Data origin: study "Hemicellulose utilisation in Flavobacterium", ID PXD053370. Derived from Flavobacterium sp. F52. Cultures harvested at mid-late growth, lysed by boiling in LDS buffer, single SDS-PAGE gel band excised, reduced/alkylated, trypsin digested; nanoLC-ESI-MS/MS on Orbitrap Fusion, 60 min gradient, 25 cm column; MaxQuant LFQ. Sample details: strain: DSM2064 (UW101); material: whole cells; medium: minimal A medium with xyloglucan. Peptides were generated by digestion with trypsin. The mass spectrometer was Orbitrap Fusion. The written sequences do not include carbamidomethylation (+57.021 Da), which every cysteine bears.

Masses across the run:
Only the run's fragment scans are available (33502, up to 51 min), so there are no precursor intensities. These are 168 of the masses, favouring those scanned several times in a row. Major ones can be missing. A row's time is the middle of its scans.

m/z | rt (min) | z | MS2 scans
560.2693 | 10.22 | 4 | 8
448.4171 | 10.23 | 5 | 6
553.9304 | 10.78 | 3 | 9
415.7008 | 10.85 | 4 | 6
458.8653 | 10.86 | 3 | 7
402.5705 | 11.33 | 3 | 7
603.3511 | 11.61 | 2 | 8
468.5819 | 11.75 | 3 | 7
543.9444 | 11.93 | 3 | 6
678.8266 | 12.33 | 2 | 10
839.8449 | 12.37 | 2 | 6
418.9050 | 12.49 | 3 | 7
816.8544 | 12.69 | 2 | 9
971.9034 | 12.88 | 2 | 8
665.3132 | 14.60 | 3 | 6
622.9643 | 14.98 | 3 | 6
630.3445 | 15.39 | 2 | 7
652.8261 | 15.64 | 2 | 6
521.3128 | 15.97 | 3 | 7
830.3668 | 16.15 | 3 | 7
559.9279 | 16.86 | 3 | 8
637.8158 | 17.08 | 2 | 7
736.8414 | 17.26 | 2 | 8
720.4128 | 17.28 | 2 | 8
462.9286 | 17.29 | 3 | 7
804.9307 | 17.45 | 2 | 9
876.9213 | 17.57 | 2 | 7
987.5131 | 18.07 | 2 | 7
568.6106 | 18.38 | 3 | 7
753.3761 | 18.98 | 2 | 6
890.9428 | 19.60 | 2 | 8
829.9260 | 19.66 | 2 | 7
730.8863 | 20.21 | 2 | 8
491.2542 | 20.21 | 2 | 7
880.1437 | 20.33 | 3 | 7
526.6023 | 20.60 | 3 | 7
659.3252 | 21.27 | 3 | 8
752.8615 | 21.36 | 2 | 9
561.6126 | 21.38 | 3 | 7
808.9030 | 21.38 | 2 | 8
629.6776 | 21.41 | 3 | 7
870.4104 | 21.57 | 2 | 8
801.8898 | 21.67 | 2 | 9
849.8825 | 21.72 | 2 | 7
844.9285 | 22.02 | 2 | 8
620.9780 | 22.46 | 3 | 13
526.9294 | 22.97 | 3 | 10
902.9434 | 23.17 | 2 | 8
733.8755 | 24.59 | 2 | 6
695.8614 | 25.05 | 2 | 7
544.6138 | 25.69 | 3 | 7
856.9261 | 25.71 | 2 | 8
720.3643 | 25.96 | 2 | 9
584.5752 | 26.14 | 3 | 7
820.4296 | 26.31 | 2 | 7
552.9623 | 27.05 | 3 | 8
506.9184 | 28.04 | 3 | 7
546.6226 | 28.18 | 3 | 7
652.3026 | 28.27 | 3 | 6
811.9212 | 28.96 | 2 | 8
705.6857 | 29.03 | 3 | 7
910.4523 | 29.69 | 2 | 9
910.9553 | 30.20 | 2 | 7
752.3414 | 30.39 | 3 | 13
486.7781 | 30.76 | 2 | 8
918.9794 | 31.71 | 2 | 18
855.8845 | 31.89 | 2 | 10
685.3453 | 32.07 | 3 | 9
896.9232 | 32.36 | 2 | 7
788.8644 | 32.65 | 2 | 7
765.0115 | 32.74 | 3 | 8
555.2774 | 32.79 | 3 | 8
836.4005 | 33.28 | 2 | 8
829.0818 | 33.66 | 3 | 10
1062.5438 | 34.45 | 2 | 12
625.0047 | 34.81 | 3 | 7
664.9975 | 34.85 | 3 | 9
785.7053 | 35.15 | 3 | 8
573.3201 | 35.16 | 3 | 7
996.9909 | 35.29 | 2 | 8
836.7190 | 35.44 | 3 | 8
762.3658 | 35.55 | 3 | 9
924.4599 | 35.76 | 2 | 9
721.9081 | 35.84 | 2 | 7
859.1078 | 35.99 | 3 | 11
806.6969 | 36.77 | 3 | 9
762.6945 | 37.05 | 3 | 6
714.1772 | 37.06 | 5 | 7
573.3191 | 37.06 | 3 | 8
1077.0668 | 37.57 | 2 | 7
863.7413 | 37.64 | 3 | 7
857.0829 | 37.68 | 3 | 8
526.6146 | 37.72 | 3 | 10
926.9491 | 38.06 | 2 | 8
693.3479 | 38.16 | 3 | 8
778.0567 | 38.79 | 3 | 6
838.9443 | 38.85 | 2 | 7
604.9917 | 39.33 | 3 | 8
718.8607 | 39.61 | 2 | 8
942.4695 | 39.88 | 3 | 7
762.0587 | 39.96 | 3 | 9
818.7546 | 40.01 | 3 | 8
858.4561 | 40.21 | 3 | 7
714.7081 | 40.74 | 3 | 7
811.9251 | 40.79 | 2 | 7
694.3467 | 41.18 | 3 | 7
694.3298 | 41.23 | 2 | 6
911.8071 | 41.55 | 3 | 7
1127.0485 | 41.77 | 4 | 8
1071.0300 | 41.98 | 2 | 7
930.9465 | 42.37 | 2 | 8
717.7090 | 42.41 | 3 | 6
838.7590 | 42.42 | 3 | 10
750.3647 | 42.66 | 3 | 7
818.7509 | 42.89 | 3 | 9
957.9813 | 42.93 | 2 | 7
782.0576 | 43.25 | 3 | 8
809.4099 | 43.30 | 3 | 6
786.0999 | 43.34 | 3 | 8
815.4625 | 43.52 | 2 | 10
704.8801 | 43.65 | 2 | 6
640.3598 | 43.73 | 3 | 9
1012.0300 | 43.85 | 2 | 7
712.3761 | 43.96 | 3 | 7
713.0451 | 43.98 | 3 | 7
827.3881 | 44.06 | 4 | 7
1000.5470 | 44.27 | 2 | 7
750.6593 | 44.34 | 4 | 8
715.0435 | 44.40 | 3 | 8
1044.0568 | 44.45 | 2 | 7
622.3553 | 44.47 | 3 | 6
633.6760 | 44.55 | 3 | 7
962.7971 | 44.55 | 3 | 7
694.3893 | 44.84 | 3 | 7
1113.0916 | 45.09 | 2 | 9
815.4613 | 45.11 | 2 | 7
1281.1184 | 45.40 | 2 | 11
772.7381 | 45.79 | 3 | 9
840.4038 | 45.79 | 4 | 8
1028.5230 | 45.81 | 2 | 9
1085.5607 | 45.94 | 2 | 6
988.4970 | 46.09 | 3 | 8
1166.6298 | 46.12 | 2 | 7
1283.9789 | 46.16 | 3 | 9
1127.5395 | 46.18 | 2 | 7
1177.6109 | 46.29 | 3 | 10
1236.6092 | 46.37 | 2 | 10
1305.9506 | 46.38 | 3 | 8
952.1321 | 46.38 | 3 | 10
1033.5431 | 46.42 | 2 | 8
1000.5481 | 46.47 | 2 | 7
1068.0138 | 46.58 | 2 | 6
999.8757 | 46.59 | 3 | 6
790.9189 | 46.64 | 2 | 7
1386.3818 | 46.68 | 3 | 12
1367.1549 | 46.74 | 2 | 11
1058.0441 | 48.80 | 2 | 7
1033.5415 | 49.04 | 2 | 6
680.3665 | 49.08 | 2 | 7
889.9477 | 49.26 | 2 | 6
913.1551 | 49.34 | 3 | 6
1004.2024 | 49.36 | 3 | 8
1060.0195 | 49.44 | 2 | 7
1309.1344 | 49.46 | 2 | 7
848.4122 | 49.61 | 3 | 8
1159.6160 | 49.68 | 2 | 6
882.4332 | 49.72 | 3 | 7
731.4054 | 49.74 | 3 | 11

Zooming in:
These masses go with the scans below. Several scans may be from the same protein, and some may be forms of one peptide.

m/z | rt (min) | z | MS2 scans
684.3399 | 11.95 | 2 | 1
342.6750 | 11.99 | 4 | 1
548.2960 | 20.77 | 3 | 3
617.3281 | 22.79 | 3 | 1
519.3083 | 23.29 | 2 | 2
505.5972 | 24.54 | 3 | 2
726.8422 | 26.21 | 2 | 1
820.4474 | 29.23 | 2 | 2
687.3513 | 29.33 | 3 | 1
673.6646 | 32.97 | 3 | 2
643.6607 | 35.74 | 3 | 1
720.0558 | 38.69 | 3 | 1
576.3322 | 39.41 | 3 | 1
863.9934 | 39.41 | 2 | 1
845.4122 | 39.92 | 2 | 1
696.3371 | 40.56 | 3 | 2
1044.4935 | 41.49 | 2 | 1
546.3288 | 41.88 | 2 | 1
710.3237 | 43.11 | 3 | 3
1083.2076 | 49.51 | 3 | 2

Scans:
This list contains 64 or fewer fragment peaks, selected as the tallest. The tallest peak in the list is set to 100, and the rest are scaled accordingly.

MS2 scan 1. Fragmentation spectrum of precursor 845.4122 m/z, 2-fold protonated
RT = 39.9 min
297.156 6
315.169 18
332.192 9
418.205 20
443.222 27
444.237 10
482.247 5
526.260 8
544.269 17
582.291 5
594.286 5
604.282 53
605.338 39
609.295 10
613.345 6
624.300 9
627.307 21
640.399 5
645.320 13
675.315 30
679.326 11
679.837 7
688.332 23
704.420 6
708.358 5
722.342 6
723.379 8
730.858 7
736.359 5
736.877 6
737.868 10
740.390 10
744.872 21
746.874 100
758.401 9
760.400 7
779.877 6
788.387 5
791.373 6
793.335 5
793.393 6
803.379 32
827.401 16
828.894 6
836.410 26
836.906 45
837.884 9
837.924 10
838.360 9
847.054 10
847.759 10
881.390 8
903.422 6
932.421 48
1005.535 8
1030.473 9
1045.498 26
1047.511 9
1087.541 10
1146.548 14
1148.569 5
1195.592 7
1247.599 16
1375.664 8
Peak annotations: 418.205 y3 +ENR; 604.282 y4 +W; 675.315 y5 +A; 803.379 y6 +Q; 932.421 y7 +E; 1045.498 y8 +I; 1146.548 y9 +T; 1247.599 y10 +T; 624.300 y10++; 1375.664 y11 +Q; 688.332 y11++; 744.872 y12++ +L; 788.387 y13++ +S; 315.169 b3 +NSL; 443.222 b4 +Q; 544.269 b5 +T; 645.320 b6 +T; 758.401 b7 +I; 679.326 y11-H2O++; 736.359 y12-NH3++; 779.877 y13-NH3++; 297.156 b3-H2O; 526.260 b5-H2O; 627.307 b6-H2O; 740.390 b7-H2O; 836.410 precursor-H2O++; 836.906 precursor-NH3++
Peptide call: NSLQTTIEQAWENR, 0.99

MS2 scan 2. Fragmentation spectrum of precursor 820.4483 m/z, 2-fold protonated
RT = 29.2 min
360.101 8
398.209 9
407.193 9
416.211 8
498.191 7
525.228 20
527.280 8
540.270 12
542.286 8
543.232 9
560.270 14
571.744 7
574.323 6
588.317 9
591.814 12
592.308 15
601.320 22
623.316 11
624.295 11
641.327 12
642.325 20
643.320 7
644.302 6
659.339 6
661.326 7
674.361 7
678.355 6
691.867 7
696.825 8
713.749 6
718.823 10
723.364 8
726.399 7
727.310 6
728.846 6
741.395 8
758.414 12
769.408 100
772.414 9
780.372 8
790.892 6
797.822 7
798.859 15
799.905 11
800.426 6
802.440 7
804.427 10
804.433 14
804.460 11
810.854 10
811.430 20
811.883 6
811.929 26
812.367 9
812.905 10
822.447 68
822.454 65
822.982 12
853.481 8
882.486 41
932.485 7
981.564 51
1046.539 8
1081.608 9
Peak annotations: 601.320 y5; 769.408 y7 +PA; 882.486 y8 +L; 981.564 y9 +V; 560.270 b6; 659.339 b7 +V; 758.414 b8 +V; 641.327 b7-H2O; 853.481 b9-H2O; 811.929 precursor-NH3++
Peptide call: TAANTTVVLPAPVEEK, 0.90

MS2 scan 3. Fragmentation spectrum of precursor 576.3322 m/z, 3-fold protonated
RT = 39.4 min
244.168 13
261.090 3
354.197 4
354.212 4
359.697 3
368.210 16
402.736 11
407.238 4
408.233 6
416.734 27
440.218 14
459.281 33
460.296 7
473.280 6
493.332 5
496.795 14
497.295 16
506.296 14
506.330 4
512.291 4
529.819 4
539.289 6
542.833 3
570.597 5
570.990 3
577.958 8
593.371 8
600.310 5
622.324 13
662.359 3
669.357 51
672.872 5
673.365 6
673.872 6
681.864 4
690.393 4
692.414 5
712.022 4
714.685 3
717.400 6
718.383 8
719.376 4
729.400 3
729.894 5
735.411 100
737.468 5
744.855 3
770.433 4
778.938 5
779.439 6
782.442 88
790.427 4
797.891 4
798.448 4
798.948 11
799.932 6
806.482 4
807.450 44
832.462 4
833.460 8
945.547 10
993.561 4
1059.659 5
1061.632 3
Peak annotations: 244.168 y2 +PK; 506.296 y4 +YV; 669.357 y5 +Y; 782.442 y6 +L; 496.795 y8++ +PI; 672.872 y11++ +HTN; 729.400 y12++ +L; 778.938 y13++ +V; 807.450 y14++ +G; 735.411 b7; 368.210 b7++; 832.462 b8 +P; 416.734 b8++; 945.547 b9 +I; 473.280 b9++; 529.819 b10++ +L; 770.433 y13-NH3++; 798.448 y14-H2O++; 798.948 y14-NH3++; 717.400 b7-H2O; 718.383 b7-NH3; 359.697 b7-NH3++; 407.238 internal GVLH; 440.218 internal LYY; 497.295 y8++ isotope; 779.439 y13++ isotope
Peptide call: IGVLHTNPILYYVPK, 0.99

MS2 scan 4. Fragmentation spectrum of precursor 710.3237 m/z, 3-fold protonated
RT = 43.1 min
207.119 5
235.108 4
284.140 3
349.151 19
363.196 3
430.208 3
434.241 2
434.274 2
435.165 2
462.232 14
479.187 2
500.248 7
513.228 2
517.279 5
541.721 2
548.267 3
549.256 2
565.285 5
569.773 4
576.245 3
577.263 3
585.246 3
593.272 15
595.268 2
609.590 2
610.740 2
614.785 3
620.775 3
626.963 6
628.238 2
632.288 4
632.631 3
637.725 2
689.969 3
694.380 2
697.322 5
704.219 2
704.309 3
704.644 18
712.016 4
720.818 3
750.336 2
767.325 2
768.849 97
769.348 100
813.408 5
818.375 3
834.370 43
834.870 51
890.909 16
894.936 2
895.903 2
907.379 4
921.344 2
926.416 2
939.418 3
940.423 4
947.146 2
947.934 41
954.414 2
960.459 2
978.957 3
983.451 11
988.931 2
Peak annotations: 813.408 y7; 569.773 y10++ +GHM; 768.849 y13++ +PWD; 834.370 y14++ +M; 890.909 y15++ +L; 947.934 y16++ +N; 632.288 y16+++; 983.451 y17++ +A; 235.108 b2 +YA; 349.151 b3 +N; 462.232 b4 +L; 593.272 b5 +M; 939.418 y16-NH3++; 576.245 b5-NH3; 767.325 b13-NH3++; 954.414 b16-H2O++; 434.241 a4; 704.644 precursor-NH3+++; 284.140 internal PW; 430.208 internal ANLM; 769.348 y13++ isotope; 834.870 y14++ isotope
Peptide call: YANLMPWDGHMSFFDIGK, 0.90

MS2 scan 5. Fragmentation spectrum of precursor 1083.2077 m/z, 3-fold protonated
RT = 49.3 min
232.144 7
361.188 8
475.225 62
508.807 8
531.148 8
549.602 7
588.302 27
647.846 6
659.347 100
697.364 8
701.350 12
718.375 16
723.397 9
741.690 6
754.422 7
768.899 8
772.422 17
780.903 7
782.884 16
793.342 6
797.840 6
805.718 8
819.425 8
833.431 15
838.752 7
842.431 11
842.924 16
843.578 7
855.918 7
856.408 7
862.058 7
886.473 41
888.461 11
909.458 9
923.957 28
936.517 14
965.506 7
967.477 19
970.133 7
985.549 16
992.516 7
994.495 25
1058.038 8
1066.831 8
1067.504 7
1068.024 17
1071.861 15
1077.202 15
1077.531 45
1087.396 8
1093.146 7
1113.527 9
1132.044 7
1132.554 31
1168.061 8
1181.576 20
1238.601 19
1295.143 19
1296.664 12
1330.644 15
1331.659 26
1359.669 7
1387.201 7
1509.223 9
Peak annotations: 232.144 y2 +GR; 361.188 y3 +E; 475.225 y4 +N; 588.302 y5 +L; 659.347 y6 +A; 772.422 y7 +I; 886.473 y8 +N; 985.549 y9 +V; 701.350 y13++; 782.884 y14++ +Y; 856.408 y15++ +F; 1113.527 y20++; 909.458 b8; 718.375 b13++; 768.899 b14++ +T; 842.431 b15++ +F; 923.957 b16++ +Y; 967.477 b17++ +S; 1067.504 b19++ +AE; 1132.044 b20++ +E; 1181.576 b21++ +V; 1238.601 b22++ +N; 1295.143 b23++ +I; 1330.644 b24++ +A; 1387.201 b25++ +L; 754.422 y7-H2O; 1296.664 y12-H2O; 833.431 b15-H2O++; 994.495 b18-NH3++; 1077.202 precursor-H2O+++; 1077.531 precursor-NH3+++
Peptide call: ISTEDHIILGQDLTFYSAEEVNIALNEGR, 0.99

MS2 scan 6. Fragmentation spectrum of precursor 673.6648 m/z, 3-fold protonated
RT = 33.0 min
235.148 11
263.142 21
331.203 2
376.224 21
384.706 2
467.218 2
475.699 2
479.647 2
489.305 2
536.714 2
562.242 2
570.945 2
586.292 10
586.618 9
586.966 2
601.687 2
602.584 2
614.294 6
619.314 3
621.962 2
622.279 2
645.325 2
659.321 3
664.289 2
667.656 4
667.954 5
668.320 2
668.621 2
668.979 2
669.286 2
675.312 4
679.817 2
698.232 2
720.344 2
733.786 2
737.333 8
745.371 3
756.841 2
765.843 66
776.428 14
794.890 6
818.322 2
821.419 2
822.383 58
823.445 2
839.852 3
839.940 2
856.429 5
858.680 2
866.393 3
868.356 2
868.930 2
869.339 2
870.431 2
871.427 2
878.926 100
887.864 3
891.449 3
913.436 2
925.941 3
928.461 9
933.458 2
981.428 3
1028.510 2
Peak annotations: 467.218 y3 +YER; 776.428 y6 +PVL; 891.449 y7 +D; 1028.510 y8 +H; 679.817 y11++ +DSQ; 737.333 y12++ +D; 765.843 y13++ +G; 822.383 y14++ +L; 878.926 y15++ +L; 928.461 y16++ +V; 619.314 y16+++; 263.142 b2 +YV; 376.224 b3 +L; 489.305 b4 +L; 622.279 b11++; 720.344 b13++ +PV; 756.841 y13-H2O++; 235.148 a2; 667.656 precursor-H2O+++
Peptide call: YVLLGDDSQHDPVLYER, 0.99

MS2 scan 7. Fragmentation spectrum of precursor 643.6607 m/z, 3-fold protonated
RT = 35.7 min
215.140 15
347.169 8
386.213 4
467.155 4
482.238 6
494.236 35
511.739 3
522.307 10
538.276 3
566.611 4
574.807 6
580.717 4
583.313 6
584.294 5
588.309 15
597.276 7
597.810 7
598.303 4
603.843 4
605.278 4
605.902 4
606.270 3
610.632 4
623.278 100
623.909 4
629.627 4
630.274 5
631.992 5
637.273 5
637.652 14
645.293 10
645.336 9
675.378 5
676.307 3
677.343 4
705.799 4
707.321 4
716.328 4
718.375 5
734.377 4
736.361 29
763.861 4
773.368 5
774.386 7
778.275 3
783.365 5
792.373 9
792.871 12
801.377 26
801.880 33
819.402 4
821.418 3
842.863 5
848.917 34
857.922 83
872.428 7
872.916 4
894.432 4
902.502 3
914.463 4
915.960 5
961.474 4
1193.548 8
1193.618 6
Peak annotations: 347.169 y3 +DGR; 494.236 y4 +F; 623.278 y5 +E; 736.361 y6 +I; 894.432 y8 +GT; 1193.548 y11 +PDS; 597.276 y11++; 716.328 y13++ +HT; 801.377 y15++ +GI; 857.922 y16++ +L; 914.463 y17++ +L; 215.140 b2 +TL; 1193.618 b12; 718.375 b14++ +IE; 819.402 y7-H2O; 707.321 y13-H2O++; 763.861 y14-H2O++; 792.373 y15-H2O++; 792.871 y15-NH3++; 848.917 y16-H2O++; 588.309 b12-H2O++; 637.652 precursor-H2O+++; 801.880 y15++ isotope
Peptide call: TLLGIHTPDSGTIEFDGR, 0.99
Source protein: ABC transporter-like protein (metN_1, A0A1G5J628, Flavobacterium anhuiense)

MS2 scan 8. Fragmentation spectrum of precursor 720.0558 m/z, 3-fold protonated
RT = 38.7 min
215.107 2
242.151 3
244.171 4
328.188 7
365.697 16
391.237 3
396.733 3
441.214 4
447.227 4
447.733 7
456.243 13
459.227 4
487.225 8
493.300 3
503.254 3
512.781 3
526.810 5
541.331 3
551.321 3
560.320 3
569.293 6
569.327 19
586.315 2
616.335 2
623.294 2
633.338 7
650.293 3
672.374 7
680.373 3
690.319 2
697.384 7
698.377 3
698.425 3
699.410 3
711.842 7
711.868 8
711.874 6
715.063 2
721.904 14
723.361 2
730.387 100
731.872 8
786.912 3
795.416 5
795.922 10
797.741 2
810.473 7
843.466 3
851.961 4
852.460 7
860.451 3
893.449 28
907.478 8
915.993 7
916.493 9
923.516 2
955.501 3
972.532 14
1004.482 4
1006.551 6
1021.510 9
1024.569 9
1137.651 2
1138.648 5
Peak annotations: 391.237 y3 +FPK; 633.338 y5 +QN; 730.387 y6 +P; 365.697 y6++; 893.449 y7 +Y; 447.227 y7++; 1021.510 y8 +Q; 795.416 y13++; 851.961 y14++ +L; 915.993 y15++ +Q; 972.532 y16++ +L; 328.188 b3 +DVL; 456.243 b4 +Q; 569.327 b5 +L; 923.516 b8 +KPE; 1024.569 b9 +T; 512.781 b9++; 1137.651 b10 +L; 1004.482 y8-NH3; 786.912 y13-NH3++; 907.478 y15-NH3++; 551.321 b5-H2O; 1006.551 b9-H2O; 560.320 b10-H2O++; 541.331 a5; 242.151 internal LQ; 569.293 internal PETLQ; 852.460 y14++ isotope; 916.493 y15++ isotope
Peptide call: DVLQLKPETLQYPQNFPK, 0.99

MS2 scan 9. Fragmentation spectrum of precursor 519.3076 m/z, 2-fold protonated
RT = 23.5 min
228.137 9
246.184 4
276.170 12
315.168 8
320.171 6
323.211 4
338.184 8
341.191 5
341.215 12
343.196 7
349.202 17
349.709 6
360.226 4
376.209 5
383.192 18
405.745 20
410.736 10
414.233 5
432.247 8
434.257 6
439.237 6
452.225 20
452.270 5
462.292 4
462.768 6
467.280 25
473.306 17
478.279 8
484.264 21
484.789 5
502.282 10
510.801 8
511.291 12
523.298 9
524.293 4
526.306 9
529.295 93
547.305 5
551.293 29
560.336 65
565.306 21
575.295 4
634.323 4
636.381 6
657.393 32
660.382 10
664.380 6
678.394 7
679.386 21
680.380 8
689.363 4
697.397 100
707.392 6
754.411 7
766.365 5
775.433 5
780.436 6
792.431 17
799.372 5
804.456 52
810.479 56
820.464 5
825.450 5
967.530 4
Peak annotations: 246.184 y2 +VK; 360.226 y3 +N; 473.306 y4 +L; 560.336 y5 +S; 697.397 y6 +H; 349.202 y6++; 810.479 y7 +L; 405.745 y7++; 462.292 y8++ +L; 228.137 b2 +NL; 341.215 b3 +L; 478.279 b4 +H; 565.306 b5 +S; 678.394 b6 +L; 792.431 b7 +N; 343.196 y3-NH3; 679.386 y6-H2O; 680.380 y6-NH3; 323.211 b3-H2O; 547.305 b5-H2O; 660.382 b6-H2O; 510.801 precursor-NH3++; 315.168 internal SLN; 320.171 internal LHS-H2O; 338.184 internal LHS; 414.233 internal SLNV; 452.225 internal HSLN
Peptide call: NLLHSLNVK, 0.99
Source protein: Maltose O-acetyltransferase (maa, A0AAC9D3E5, Flavobacterium anhuiense)

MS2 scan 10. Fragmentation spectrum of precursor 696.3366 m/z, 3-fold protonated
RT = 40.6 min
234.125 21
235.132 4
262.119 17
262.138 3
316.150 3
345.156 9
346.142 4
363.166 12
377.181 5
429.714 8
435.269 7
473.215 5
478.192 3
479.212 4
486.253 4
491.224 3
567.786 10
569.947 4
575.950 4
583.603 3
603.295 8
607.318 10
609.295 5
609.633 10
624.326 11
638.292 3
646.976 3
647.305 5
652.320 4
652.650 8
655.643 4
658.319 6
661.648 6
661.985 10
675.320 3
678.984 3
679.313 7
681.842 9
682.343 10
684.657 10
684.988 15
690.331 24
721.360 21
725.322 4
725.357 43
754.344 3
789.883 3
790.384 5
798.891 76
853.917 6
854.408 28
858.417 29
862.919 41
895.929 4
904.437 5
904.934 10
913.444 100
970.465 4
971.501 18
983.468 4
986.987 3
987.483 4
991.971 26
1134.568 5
Peak annotations: 435.269 y3 +FLR; 607.318 y5 +GD; 721.360 y6 +N; 858.417 y7 +H; 429.714 y7++; 971.501 y8 +I; 486.253 y8++; 1134.568 y9 +Y; 567.786 y9++; 624.326 y10++ +L; 681.842 y11++ +D; 725.357 y12++ +S; 798.891 y13++ +F; 862.919 y14++ +Q; 913.444 y15++ +T; 609.295 y15+++; 986.987 y16++ +F; 658.319 y16+++; 262.119 b2 +NF; 363.166 b3 +T; 491.224 b4 +Q; 638.292 b5 +F; 725.322 b6 +S; 789.883 y13-H2O++; 790.384 y13-NH3++; 853.917 y14-H2O++; 854.408 y14-NH3++; 904.437 y15-H2O++; 904.934 y15-NH3++; 345.156 b3-H2O; 346.142 b3-NH3; 473.215 b4-H2O; 234.125 a2; 690.331 precursor-H2O+++; 316.150 internal SDL; 377.181 internal FTQ; 478.192 internal QFSD; 479.212 internal SDLY; 609.633 y15+++ isotope; 682.343 y11++ isotope; 987.483 y16++ isotope
Peptide call: NFTQFSDLYIHNGDFLR, 0.99

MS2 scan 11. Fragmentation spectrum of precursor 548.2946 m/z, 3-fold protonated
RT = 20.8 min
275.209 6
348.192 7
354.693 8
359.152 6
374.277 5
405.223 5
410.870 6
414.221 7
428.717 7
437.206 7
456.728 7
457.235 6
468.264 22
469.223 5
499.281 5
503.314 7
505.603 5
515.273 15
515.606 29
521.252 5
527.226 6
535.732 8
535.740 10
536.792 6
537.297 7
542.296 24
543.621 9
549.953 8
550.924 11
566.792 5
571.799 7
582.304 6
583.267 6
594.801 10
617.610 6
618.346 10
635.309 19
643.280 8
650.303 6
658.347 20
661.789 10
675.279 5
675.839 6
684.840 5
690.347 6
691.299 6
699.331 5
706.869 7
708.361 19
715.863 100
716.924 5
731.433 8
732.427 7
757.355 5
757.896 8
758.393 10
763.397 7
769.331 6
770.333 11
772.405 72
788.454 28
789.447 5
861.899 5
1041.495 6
Peak annotations: 275.209 y2 +KK; 374.277 y3 +V; 503.314 y4 +E; 618.346 y5 +D; 731.433 y6 +L; 788.454 y7 +G; 468.264 y8++ +F; 536.792 y9++ +H; 658.347 y11++ +KD; 715.863 y12++ +D; 772.405 y13++ +L; 515.273 y13+++; 708.361 b6; 354.693 b6++; 456.728 b8++ +FG; 635.309 b11++ +LDE; 684.840 b12++ +V; 706.869 y12-H2O++; 763.397 y13-H2O++; 690.347 b6-H2O; 675.839 b12-H2O++; 542.296 precursor-H2O+++; 537.297 y9++ isotope
Peptide call: VLDKDHFGLDEVKK, 0.99
Source protein: Lon protease (lon, A0ABY0LMJ4, Flavobacterium anhuiense)

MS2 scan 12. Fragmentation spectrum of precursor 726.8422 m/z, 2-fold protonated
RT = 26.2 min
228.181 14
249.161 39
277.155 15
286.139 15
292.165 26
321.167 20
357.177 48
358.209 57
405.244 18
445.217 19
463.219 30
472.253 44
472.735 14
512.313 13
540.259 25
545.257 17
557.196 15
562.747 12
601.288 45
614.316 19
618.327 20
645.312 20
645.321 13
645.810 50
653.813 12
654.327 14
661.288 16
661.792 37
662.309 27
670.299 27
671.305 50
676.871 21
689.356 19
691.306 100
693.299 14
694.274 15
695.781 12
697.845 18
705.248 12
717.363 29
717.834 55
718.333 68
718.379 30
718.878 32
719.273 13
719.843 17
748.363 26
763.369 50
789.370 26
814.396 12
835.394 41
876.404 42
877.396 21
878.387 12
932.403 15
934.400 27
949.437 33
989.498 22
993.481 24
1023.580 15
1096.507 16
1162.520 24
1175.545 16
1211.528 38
Peak annotations: 358.209 y3 +PNK; 472.253 y4 +N; 748.363 y6 +FE; 835.394 y7 +S; 949.437 y8 +N; 1096.507 y9 +F; 1211.528 y10 +D; 670.299 y11++ +Q; 357.177 b3 +LQD; 932.403 y8-NH3; 661.288 y11-H2O++; 661.792 y11-NH3++; 717.834 precursor-H2O++; 718.333 precursor-NH3++
Peptide call: LQDFNSFENPNK, 0.99

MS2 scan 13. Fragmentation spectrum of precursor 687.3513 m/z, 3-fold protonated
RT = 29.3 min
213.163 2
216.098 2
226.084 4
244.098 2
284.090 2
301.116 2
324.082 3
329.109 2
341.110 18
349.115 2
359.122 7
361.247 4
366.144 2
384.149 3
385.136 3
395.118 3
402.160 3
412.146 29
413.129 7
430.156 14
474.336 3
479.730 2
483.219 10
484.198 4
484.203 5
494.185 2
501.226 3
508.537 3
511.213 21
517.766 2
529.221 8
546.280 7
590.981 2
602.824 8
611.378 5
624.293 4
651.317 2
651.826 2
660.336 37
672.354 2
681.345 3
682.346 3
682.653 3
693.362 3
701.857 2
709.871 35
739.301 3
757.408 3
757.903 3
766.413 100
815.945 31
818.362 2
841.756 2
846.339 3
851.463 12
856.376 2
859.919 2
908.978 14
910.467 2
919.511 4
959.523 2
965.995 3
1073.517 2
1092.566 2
Peak annotations: 361.247 y3 +ITK; 474.336 y4 +I; 611.378 y5 +H; 919.511 y8 +GNH; 517.766 y9++ +N(+0.98); 546.280 y10++ +G; 602.824 y11++ +L; 660.336 y12++ +D; 709.871 y13++ +V; 766.413 y14++ +L; 815.945 y15++ +V; 851.463 y16++ +A; 908.978 y17++ +D; 965.995 y18++ +N; 359.122 b3 +END; 430.156 b4 +A; 529.221 b5 +V; 651.826 y12-NH3++; 757.408 y14-H2O++; 757.903 y14-NH3++; 226.084 b2-H2O; 341.110 b3-H2O; 412.146 b4-H2O; 413.129 b4-NH3; 511.213 b5-H2O; 624.293 b6-H2O; 216.098 a2; 402.160 a4; 501.226 a5; 681.345 precursor-H2O+++; 301.116 internal NDA
Peptide call: ENDAVLVDLGN(+0.98)GNHHIITK, 0.95

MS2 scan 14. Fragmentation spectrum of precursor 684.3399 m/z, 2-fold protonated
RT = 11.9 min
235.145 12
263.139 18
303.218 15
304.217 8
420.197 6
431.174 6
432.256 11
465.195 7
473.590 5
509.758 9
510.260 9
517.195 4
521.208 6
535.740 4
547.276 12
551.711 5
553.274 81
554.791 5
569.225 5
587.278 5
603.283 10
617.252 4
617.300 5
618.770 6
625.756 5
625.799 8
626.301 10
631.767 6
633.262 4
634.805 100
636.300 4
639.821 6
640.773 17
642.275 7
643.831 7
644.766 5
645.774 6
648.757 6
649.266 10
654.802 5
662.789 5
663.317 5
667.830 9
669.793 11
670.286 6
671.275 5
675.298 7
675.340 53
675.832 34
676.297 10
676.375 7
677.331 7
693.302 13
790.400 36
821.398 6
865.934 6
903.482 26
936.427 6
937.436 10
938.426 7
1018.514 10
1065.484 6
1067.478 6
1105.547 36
Peak annotations: 303.218 y2 +KR; 432.256 y3 +E; 547.276 y4 +D; 790.400 y6 +DK; 903.482 y7 +L; 1018.514 y8 +D; 509.758 y8++; 1105.547 y9 +S; 553.274 y9++; 634.805 y10++ +Y; 263.139 b2 +VY; 465.195 b4 +SD; 693.302 b6 +LD; 821.398 b7 +K; 936.427 b8 +D; 1065.484 b9 +E; 625.799 y10-H2O++; 626.301 y10-NH3++; 675.298 b6-H2O; 235.145 a2; 675.340 precursor-H2O++; 675.832 precursor-NH3++; 431.174 internal SDLD; 510.260 y8++ isotope
Peptide call: VYSDLDKDEKR, 0.99
Source protein: ABC transporter-like protein (metN_1, A0A1G5J628, Flavobacterium anhuiense)

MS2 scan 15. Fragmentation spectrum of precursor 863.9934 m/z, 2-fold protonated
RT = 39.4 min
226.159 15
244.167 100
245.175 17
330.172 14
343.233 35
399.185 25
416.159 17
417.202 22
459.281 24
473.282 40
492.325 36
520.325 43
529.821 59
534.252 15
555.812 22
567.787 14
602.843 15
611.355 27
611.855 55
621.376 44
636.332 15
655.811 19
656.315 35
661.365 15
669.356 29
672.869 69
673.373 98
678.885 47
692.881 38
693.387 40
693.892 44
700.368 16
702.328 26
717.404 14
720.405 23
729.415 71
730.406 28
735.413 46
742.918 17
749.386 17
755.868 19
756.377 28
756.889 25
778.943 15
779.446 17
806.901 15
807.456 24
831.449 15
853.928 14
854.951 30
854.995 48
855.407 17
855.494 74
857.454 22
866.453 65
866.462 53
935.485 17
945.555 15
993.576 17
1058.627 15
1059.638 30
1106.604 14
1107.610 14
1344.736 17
Same neutral mass as scan 3, at another charge and at about the same time. The peaks in common include that scan's b9++, b10++, y2, y5, y11++, y12++, y13++ and y14++.
Peak annotations: 244.167 y2 +PK; 343.233 y3 +V; 669.356 y5 +YY; 1106.604 y9; 1344.736 y11 +HT; 672.869 y11++; 729.415 y12++ +L; 778.943 y13++ +V; 807.456 y14++ +G; 520.325 b5; 621.376 b6 +T; 735.413 b7 +N; 945.555 b9 +PI; 473.282 b9++; 1058.627 b10 +L; 529.821 b10++; 611.355 b11++ +Y; 692.881 b12++ +Y; 720.405 y12-H2O++; 717.404 b7-H2O; 602.843 b11-NH3++; 854.995 precursor-H2O++; 855.494 precursor-NH3++; 673.373 y11++ isotope; 693.387 b12++ isotope; 693.892 b12++ 2nd isotope; 779.446 y13++ isotope; 1107.610 y9 isotope
Peptide call: IGVLHTNPILYYVPK, 0.99

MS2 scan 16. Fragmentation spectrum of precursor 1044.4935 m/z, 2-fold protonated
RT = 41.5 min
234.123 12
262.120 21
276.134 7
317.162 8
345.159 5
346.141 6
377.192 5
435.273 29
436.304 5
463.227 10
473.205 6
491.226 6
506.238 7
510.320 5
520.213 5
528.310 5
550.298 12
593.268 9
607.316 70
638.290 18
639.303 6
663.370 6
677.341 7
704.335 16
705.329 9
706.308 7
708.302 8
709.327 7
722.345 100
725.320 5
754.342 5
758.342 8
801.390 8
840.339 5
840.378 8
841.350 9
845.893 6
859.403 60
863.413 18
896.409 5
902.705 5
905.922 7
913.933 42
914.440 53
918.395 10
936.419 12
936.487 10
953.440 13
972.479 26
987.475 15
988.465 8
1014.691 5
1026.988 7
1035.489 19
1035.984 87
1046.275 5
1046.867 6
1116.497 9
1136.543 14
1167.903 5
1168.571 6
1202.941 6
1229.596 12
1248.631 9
Relative to scan 10, the neutral mass is about 0.98 Da heavier. Recurring here: scan 10's b2, b4, b5, b6, y3 and y5. Shifted by that mass, divided by the ion's charge: that scan's y6 to 722.345, y7 to 859.403, y8 to 972.479, y14++ to 863.413, y15++ to 913.933.
Peak annotations: 435.273 y3 +FLR; 550.298 y4 +D; 607.316 y5 +G; 722.345 y6 +N(+0.98); 859.403 y7 +H; 972.479 y8 +I; 1248.631 y10 +LY; 863.413 y14++; 913.933 y15++ +T; 987.475 y16++ +F; 262.120 b2 +NF; 491.226 b4 +TQ; 638.290 b5 +F; 725.320 b6 +S; 840.339 b7 +D; 953.440 b8 +L; 1116.497 b9 +Y; 1229.596 b10 +I; 704.335 y6-H2O; 705.329 y6-NH3; 345.159 b3-H2O; 346.141 b3-NH3; 473.205 b4-H2O; 708.302 b6-NH3; 936.419 b8-NH3; 234.123 a2; 463.227 a4; 1035.489 precursor-H2O++; 1035.984 precursor-NH3++; 276.134 internal QF; 914.440 y15++ isotope
Peptide call: NFTQFSDLYIHN(+0.98)GDFLR, 0.99

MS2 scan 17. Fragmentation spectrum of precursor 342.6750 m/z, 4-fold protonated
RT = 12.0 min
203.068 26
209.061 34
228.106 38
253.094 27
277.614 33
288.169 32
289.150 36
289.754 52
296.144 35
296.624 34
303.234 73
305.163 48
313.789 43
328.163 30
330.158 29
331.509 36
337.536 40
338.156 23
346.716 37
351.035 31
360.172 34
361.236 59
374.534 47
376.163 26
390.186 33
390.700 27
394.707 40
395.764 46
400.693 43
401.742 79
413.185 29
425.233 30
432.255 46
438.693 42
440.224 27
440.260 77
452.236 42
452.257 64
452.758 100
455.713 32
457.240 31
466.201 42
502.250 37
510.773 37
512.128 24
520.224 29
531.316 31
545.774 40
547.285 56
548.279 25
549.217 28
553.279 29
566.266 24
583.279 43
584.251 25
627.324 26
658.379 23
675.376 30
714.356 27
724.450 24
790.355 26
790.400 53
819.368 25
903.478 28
The same neutral mass as scan 14, at another charge and at about the same time. Recurring here: that scan's y3, y4, y6, y7 and y9++.
Peak annotations: 432.255 y3 +EKR; 547.285 y4 +D; 675.376 y5 +K; 790.400 y6 +D; 903.478 y7 +L; 452.257 y7++; 553.279 y9++ +SD
Peptide call: VYSDLDKDEKR, 0.90
Source protein: ABC transporter-like protein (metN_1, A0A1G5J628, Flavobacterium anhuiense)

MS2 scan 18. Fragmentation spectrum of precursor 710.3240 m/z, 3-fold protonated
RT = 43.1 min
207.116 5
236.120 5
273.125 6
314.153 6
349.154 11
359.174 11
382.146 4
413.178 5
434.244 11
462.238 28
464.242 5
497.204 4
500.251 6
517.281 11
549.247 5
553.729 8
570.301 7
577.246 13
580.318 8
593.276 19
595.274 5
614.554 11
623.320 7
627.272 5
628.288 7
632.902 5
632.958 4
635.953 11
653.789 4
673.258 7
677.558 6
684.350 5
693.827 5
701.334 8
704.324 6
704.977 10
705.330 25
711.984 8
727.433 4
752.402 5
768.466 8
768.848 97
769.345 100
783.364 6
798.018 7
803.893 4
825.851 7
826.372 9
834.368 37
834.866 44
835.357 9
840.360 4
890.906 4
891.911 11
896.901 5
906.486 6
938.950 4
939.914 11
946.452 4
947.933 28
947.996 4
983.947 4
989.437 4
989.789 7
The same precursor as scan 4 and at about the same time. Recurring here: scan 4's b3, b4, b5, y13++, y14++, y15++ and y16++.
Peak annotations: 627.272 y11++; 768.848 y13++ +PW; 834.368 y14++ +M; 890.906 y15++ +L; 947.933 y16++ +N; 349.154 b3 +YAN; 462.238 b4 +L; 593.276 b5 +M; 825.851 y14-NH3++; 840.360 b14-H2O++; 207.116 a2; 704.324 precursor-H2O+++; 359.174 internal NLM; 497.204 internal SFFD; 769.345 y13++ isotope; 834.866 y14++ isotope
Peptide call: YANLMPWDGHMSFFDIGK, 0.90

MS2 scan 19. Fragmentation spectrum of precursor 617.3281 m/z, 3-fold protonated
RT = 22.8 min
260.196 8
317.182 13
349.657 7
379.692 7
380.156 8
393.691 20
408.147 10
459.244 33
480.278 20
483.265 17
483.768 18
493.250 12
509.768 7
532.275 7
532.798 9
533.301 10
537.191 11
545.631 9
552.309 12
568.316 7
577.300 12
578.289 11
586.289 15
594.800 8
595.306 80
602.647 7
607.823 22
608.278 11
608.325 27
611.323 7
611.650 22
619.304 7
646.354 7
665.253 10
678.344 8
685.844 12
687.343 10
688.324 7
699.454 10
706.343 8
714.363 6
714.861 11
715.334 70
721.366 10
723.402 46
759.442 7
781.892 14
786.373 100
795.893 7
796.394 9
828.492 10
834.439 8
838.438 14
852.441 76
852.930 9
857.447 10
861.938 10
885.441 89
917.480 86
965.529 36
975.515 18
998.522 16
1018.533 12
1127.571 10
Peak annotations: none made
Peptide call: unknown
Several fragments fit a peptide of similar m/z: SKTPVLDNFGR, charge 2, m/z 617.33; its peaks: 317.182 b3; 493.250 y4; 608.278 y5; 721.366 y6; 917.480 y8; 1018.533 y9

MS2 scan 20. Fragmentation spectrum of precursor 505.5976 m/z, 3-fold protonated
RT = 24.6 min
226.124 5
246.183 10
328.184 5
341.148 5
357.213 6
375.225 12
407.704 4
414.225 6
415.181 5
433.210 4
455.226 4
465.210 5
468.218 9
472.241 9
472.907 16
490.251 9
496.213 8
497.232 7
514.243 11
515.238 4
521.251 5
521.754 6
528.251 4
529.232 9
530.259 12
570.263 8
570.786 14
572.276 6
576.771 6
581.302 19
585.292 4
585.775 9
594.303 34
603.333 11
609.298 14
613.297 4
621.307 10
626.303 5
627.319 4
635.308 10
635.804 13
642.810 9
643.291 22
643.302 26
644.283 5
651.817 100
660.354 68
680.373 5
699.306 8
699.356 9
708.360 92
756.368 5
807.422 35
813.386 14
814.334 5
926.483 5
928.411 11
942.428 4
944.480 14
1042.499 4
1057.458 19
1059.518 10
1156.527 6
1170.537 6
Against scan 11, the neutral mass is about 128.09 Da lighter. The peaks in common include that scan's b6 and b11++. Shifted by that mass: scan 11's y3 to 246.183 (y2 here), y4 to 375.225 (y3 here), y5 to 490.251 (y4 here), y6 to 603.333 (y5 here), y7 to 660.354 (y6 here).
Peak annotations: 246.183 y2 +VK; 375.225 y3 +E; 490.251 y4 +D; 603.333 y5 +L; 660.354 y6 +G; 807.422 y7 +F; 944.480 y8 +H; 1059.518 y9 +D; 530.259 y9++; 594.303 y10++ +K; 651.817 y11++ +D; 328.184 b3 +VLD; 708.360 b6 +KDH; 570.786 b10++; 635.308 b11++ +E; 357.213 y3-H2O; 472.241 y4-H2O; 926.483 y8-H2O; 521.251 y9-H2O++; 585.292 y10-H2O++; 642.810 y11-H2O++; 643.302 y11-NH3++; 699.356 y12-H2O++; 626.303 b11-H2O++; 680.373 a6; 415.181 internal GLDE; 433.210 internal FGLD; 496.213 internal DKDH; 528.251 internal KDHF; 521.754 y9-H2O++ isotope; 635.804 b11++ isotope
Peptide call: VLDKDHFGLDEVK, 0.99
Source protein: Lon protease (lon, A0ABY0LMJ4, Flavobacterium anhuiense)

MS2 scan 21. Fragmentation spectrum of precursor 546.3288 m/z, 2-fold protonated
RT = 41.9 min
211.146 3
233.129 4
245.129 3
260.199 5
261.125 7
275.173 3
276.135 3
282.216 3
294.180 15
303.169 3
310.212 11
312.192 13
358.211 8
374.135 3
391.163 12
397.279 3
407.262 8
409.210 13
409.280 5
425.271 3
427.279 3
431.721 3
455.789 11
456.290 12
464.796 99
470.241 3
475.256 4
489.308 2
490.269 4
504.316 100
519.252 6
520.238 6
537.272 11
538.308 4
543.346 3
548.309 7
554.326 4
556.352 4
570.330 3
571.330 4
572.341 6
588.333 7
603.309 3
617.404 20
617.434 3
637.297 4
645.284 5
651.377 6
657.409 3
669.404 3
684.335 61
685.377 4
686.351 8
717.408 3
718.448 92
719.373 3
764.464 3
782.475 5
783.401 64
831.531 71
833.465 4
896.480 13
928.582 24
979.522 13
Peak annotations: 260.199 y2 +IK; 407.262 y3 +F; 504.316 y4 +P; 617.404 y5 +I; 718.448 y6 +T; 831.531 y7 +I; 928.582 y8 +P; 464.796 y8++; 261.125 b2 +YP; 475.256 b4 +IT; 588.333 b5 +I; 455.789 y8-H2O++; 456.290 y8-NH3++; 570.330 b5-H2O; 233.129 a2; 211.146 internal PI; 245.129 internal PF; 294.180 internal PIT-H2O; 312.192 internal PIT; 358.211 internal IPF; 425.271 internal PITI
Peptide call: YPITIPFIK, 0.50 / YPLTIPFIK, 0.50
Mass alone cannot separate the I and L versions.
Source protein: Tic20 domain containing protein (NU08_4269, A0A444VTD7, Flavobacterium anhuiense)

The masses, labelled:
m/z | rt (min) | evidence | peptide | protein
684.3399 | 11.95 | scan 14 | VYSDLDKDEKR | ABC transporter-like protein (A0A1G5J628)
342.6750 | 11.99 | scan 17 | VYSDLDKDEKR | ABC transporter-like protein (A0A1G5J628)
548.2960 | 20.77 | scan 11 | VLDKDHFGLDEVKK | lon
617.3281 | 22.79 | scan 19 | unknown | -
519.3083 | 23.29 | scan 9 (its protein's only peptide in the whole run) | NLLHSLNVK | maa (rests on one peptide)
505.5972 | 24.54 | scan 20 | VLDKDHFGLDEVK | lon
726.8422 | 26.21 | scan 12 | LQDFNSFENPNK | -
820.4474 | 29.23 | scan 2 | TAANTTVVLPAPVEEK | -
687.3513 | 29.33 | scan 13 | ENDAVLVDLGN(+0.98)GNHHIITK | -
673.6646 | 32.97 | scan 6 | YVLLGDDSQHDPVLYER | -
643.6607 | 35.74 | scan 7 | TLLGIHTPDSGTIEFDGR | ABC transporter-like protein (A0A1G5J628)
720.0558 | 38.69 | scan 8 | DVLQLKPETLQYPQNFPK | -
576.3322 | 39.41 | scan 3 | IGVLHTNPILYYVPK | -
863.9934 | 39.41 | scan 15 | IGVLHTNPILYYVPK | -
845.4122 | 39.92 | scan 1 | NSLQTTIEQAWENR | -
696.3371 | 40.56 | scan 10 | NFTQFSDLYIHNGDFLR | -
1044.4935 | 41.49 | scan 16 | NFTQFSDLYIHN(+0.98)GDFLR | -
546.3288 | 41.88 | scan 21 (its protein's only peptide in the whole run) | YPITIPFIK (I or L uncertain) | Tic20 domain containing protein (A0A444VTD7) (rests on one peptide)
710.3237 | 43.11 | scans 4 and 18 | YANLMPWDGHMSFFDIGK | -
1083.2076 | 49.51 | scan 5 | ISTEDHIILGQDLTFYSAEEVNIALNEGR | -

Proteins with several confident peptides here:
- Scans 7, 14 and 17: 2 peptides of ABC transporter-like protein (metN_1, A0A1G5J628, Flavobacterium anhuiense). These scans cover residues 46-74 of its 254 residues.
- Scans 11 and 20: 2 peptides of Lon protease (lon, A0ABY0LMJ4, Flavobacterium anhuiense). These scans cover residues 353-366 of its 817 residues.